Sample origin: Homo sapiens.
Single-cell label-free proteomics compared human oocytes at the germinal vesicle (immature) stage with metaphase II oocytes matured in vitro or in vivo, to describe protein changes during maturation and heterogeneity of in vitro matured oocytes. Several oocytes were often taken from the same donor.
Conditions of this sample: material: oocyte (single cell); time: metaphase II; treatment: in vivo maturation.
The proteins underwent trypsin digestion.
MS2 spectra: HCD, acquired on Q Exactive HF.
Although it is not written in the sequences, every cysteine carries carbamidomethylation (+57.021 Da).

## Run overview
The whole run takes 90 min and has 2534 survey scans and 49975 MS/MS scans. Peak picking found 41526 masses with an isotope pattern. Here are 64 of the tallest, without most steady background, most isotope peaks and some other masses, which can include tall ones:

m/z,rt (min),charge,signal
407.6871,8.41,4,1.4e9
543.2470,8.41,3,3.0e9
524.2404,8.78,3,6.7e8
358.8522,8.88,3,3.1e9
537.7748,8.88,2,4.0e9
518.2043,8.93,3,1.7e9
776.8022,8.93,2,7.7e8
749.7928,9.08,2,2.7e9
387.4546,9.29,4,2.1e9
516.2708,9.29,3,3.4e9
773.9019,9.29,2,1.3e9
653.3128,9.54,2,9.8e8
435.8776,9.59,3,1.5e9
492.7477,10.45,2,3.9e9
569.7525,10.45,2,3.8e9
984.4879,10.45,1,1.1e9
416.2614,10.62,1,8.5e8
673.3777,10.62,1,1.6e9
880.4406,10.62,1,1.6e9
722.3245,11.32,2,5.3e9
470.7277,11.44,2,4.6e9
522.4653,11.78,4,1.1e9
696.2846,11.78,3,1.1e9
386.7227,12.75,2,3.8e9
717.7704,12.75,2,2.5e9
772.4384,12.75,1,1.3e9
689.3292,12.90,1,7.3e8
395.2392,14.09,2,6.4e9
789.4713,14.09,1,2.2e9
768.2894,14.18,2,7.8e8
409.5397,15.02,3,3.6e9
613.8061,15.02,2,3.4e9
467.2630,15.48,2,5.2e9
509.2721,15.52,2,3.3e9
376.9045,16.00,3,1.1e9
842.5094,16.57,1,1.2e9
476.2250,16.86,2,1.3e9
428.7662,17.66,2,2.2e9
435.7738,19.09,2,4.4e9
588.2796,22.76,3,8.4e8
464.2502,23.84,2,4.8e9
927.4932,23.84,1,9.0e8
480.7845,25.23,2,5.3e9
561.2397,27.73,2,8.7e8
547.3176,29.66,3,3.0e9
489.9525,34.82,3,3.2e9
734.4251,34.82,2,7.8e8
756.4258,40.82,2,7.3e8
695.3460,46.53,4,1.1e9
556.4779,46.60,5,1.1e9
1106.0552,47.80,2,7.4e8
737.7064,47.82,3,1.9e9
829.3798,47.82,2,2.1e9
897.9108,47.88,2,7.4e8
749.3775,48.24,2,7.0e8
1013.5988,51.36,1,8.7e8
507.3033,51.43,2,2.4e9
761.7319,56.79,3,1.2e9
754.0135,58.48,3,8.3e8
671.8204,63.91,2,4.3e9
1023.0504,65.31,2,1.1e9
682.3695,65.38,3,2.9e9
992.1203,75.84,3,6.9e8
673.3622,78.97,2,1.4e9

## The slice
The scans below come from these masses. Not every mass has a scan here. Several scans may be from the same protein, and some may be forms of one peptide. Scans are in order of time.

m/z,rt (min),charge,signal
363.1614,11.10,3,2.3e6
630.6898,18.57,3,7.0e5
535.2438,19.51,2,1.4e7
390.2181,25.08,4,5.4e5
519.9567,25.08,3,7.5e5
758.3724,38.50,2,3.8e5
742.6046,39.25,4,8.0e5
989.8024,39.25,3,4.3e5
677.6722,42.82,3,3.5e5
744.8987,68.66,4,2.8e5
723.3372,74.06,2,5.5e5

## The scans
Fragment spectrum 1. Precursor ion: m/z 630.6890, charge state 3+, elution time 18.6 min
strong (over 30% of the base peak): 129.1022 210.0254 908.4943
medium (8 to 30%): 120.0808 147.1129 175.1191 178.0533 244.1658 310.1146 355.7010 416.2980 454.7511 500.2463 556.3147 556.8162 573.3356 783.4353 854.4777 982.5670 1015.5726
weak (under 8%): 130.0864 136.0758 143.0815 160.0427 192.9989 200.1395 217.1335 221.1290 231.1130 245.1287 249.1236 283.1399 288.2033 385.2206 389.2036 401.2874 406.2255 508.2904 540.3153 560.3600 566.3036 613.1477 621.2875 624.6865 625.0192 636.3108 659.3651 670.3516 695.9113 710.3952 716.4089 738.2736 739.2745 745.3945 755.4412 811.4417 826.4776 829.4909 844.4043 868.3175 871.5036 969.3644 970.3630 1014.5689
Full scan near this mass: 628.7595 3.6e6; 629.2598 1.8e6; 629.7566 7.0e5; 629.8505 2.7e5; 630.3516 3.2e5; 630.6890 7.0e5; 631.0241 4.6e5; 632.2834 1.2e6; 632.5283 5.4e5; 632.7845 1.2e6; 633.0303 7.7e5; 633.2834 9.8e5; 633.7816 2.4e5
Proposed sequence: LRDN(deam)GLLAKPTHGDIIR [99%]
Labelled peaks: 175.12 [y1], 288.20 [y2], 310.11 [int HGD], 355.70 [y6++], 385.22 [b3], 401.29 [y3], 406.23 [y7++], 454.75 [y8++], 500.25 [b4], 540.32 [b10++], 556.31 [y5-NH3], 573.34 [y5], 624.69 [prec-H2O+++], 625.02 [prec-NH3+++], 659.37 [b12++], 670.35 [b6], 695.91 [y13++], 710.40 [y6], 745.39 [b14++], 755.44 [a7], 783.44 [b7], 811.44 [y7], 826.48 [a8], 854.48 [b8], 908.49 [y8], 982.57 [b9]

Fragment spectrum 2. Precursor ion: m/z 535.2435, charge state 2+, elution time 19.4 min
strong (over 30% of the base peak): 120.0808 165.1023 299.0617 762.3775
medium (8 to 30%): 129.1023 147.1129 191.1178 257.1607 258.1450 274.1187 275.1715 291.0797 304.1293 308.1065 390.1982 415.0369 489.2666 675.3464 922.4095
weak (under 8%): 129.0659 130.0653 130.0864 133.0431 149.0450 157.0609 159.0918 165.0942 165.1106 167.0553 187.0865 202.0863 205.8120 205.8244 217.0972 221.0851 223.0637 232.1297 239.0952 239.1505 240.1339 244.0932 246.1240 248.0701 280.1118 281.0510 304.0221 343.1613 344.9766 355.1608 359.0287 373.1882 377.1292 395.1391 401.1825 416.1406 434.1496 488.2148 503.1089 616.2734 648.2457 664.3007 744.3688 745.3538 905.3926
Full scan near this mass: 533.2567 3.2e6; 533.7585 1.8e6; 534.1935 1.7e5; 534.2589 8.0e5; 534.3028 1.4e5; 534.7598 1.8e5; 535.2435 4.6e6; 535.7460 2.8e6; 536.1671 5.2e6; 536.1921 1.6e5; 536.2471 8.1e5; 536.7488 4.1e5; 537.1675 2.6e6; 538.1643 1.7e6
Proposed sequence: FCSWVDQK [99%]
Labelled peaks: 120.08 [imm(F)], 129.10 [y1-H2O], 130.09 [y1-NH3], 133.04 [imm(C(cam))], 147.11 [y1], 159.09 [imm(W)], 244.09 [int DQ], 246.12 [int SW-CO], 248.07 [int CS], 257.16 [y2-H2O], 258.15 [y2-NH3], 274.12 [int SW], 275.17 [y2], 280.11 [a2], 308.11 [b2], 343.16 [int VDQ], 373.19 [int SWV], 377.13 [b3-H2O], 390.20 [y3], 395.14 [b3], 401.18 [int WVD], 416.14 [int CSW-H2O], 434.15 [int CSW], 488.21 [int SWVD], 489.27 [y4], 675.35 [y5], 744.37 [y6-H2O], 745.35 [y6-NH3], 762.38 [y6], 922.41 [y7]

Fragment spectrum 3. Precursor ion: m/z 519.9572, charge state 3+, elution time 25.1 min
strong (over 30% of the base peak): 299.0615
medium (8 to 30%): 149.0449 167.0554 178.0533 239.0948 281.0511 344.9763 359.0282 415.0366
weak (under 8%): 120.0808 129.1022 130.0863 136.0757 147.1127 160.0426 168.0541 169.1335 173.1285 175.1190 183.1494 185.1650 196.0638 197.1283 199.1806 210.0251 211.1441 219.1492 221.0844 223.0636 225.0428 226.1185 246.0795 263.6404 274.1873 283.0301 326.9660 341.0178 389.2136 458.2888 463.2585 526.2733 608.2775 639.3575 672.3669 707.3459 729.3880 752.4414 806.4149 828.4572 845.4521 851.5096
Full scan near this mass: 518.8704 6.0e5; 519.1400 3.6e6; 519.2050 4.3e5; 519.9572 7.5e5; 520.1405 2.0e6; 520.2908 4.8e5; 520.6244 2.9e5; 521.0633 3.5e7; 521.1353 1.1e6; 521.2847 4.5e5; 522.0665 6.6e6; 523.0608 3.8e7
Proposed sequence: AGHDQVVVLLHDVR [90%]
Labelled peaks: 175.12 [y1], 263.64 [y4++], 274.19 [y2], 389.21 [y3], 526.27 [y4], 608.28 [b6], 639.36 [y5], 707.35 [b7], 752.44 [y6], 806.41 [b8], 851.51 [y7]

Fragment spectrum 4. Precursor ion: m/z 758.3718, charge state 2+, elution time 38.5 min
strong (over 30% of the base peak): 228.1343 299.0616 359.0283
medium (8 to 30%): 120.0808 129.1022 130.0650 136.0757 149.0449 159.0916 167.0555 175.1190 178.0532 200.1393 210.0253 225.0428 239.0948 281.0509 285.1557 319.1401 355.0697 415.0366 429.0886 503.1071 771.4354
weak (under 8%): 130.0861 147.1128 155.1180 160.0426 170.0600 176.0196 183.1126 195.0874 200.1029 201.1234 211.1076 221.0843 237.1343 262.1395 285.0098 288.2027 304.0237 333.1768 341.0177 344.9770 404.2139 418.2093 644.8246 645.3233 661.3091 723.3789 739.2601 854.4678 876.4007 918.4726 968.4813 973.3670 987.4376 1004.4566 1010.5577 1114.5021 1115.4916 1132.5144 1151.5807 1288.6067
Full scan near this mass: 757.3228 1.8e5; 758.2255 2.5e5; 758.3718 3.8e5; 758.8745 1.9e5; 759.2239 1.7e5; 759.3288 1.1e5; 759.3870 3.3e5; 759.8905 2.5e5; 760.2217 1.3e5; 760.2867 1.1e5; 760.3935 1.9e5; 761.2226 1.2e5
Proposed sequence: NLGVQQSQGWVHY [99%]
Labelled peaks: 136.08 [imm(Y)], 159.09 [imm(W)], 200.14 [a2], 211.11 [b2-NH3], 228.13 [b2], 285.16 [b3], 319.14 [y2], 418.21 [y3], 661.31 [y5], 876.40 [y7], 987.44 [y8-NH3], 1004.46 [y8], 1114.50 [y9-H2O], 1115.49 [y9-NH3], 1132.51 [y9], 1288.61 [y11]

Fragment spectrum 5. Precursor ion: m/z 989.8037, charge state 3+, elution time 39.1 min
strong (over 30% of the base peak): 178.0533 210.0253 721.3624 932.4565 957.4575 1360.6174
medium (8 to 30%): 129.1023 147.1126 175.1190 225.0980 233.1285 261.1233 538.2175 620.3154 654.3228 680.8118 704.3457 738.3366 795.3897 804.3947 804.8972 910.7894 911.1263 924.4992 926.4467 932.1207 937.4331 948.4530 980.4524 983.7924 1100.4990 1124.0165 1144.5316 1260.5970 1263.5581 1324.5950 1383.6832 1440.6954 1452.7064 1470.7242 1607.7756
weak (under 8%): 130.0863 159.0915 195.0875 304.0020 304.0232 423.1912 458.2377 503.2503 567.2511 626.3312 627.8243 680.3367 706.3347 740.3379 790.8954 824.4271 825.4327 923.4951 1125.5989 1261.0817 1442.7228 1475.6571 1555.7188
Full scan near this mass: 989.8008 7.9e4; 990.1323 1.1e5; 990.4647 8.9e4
Proposed sequence: RSYNVTPPPIEESHPYYQEIYNDR [99%]
Labelled peaks: 175.12 [y1], 225.10 [int SH], 261.12 [b4++], 458.24 [b8++], 567.25 [y4], 620.32 [b5], 627.82 [b11++], 680.34 [y5], 680.81 [y10++], 721.36 [b6], 740.34 [y11-H2O++], 795.39 [b14-H2O++], 804.39 [b14++], 804.90 [b14++ 13C], 937.43 [y7], 983.79 [prec-H2O+++], 1100.50 [y8], 1124.02 [y18++], 1125.60 [b10], 1144.53 [b19++], 1263.56 [y9], 1360.62 [y10], 1383.68 [b12], 1442.72 [a13], 1452.71 [b13-H2O], 1470.72 [b13], 1607.78 [b14]

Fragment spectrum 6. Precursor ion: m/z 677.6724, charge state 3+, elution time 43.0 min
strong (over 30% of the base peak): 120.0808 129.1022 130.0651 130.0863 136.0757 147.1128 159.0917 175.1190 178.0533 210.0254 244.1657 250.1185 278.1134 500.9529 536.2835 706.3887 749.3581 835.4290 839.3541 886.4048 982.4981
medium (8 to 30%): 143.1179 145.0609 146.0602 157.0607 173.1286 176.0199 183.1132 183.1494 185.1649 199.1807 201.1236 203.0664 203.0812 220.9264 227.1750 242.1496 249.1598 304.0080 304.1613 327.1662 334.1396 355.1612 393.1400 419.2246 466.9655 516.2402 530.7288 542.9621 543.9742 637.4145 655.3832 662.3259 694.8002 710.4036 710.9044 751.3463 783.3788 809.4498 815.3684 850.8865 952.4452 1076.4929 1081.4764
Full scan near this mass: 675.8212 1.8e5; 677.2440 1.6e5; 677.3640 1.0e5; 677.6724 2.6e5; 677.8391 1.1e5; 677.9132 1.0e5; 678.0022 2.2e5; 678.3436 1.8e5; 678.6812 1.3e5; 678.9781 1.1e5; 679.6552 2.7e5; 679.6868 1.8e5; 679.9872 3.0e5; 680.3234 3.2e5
Proposed sequence: AVGPHQFLGDQEAIQAAIK plus a calcium ion in place of two protons (+37.947 Da), site not determined [40%]
Labelled peaks: 120.08 [imm(F)], 129.10 [y1-H2O], 130.09 [y1-NH3], 143.12 [a2], 147.11 [y1], 530.73 [b10++], 694.80 [b13++], 751.35 [b14++], 815.37 [b15++], 850.89 [b16++], 886.40 [b17++]

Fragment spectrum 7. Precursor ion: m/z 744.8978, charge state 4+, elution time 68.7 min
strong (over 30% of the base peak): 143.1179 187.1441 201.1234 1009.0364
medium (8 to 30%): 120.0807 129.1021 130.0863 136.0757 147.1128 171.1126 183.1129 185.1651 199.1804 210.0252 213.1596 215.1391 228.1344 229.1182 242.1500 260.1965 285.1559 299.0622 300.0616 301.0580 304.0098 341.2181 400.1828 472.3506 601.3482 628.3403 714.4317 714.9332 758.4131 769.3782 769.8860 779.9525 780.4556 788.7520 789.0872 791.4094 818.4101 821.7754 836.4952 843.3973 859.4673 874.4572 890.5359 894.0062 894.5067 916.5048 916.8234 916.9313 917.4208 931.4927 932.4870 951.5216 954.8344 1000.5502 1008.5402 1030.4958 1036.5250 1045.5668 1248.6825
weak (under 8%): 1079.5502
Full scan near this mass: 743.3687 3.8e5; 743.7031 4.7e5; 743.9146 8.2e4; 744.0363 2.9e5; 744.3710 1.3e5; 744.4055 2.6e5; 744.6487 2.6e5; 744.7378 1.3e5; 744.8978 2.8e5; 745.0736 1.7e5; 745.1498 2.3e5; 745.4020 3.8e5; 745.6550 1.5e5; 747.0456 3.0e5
Proposed sequence: IDGNLVVRPYTPISSDDDKGFVDLVIK as its M+1 isotope [80%] / IDGN(deam)LVVRPYTPISSDDDKGFVDLVIK [5%]
A deamidated peptide is hard to tell from a heavier isotope of the unmodified one.
Labelled peaks (top candidate): 120.08 [imm(F)], 129.10 [y1-H2O], 130.09 [y1-NH3], 136.08 [imm(Y)], 147.11 [y1], 201.12 [a2], 229.12 [b2], 260.20 [y2], 285.16 [int GNL], 400.18 [b4], 472.35 [y4], 788.75 [y21+++], 789.09 [y21+++ 13C], 821.78 [y22+++], 859.47 [y23+++], 874.46 [y16++], 890.54 [y8], 954.83 [y26+++], 1248.68 [y11]

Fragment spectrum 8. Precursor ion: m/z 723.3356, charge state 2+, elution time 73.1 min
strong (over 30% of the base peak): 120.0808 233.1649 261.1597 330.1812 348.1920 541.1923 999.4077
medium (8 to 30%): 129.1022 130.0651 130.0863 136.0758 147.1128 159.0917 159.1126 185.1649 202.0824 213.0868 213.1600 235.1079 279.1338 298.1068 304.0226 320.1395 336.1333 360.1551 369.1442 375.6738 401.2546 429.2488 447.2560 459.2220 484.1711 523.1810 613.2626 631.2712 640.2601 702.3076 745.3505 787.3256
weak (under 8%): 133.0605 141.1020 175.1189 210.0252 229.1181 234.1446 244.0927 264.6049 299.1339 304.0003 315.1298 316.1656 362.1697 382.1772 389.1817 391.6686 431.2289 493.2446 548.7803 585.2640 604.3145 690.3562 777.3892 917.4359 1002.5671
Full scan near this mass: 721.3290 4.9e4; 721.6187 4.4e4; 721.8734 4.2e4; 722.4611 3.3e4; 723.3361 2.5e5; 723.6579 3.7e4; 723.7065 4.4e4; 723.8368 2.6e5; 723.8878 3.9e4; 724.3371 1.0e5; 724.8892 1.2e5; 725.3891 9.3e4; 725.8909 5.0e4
Proposed sequence: none found

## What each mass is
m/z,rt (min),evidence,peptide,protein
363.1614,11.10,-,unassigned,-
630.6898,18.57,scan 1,LRDN(deam)GLLAKPTHGDIIR,OAT
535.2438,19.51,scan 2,FCSWVDQK,BPGM
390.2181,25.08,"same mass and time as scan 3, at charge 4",AGHDQVVVLLHDVR,CYBC1
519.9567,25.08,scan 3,AGHDQVVVLLHDVR,CYBC1
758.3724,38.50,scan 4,NLGVQQSQGWVHY,CKS1B
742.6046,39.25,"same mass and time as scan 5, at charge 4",RSYNVTPPPIEESHPYYQEIYNDR,BPGM
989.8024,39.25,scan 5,RSYNVTPPPIEESHPYYQEIYNDR,BPGM
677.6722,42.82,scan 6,"AVGPHQFLGDQEAIQAAIK and a calcium ion in place of two protons (+37.947 Da), position not fixed by the fragments (only a guess)","BPGM, if the peptide is right"
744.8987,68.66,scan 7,IDGNLVVRPYTPISSDDDKGFVDLVIK as its M+1 isotope (uncertain),CYB5R3
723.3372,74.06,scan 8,unassigned,-

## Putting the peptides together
- Scans 2 and 5: 2 peptides of Bisphosphoglycerate mutase (BPGM, P07738). These scans cover residues 22-29 and 117-140 of its 259 residues. Scan 6 may belong here too.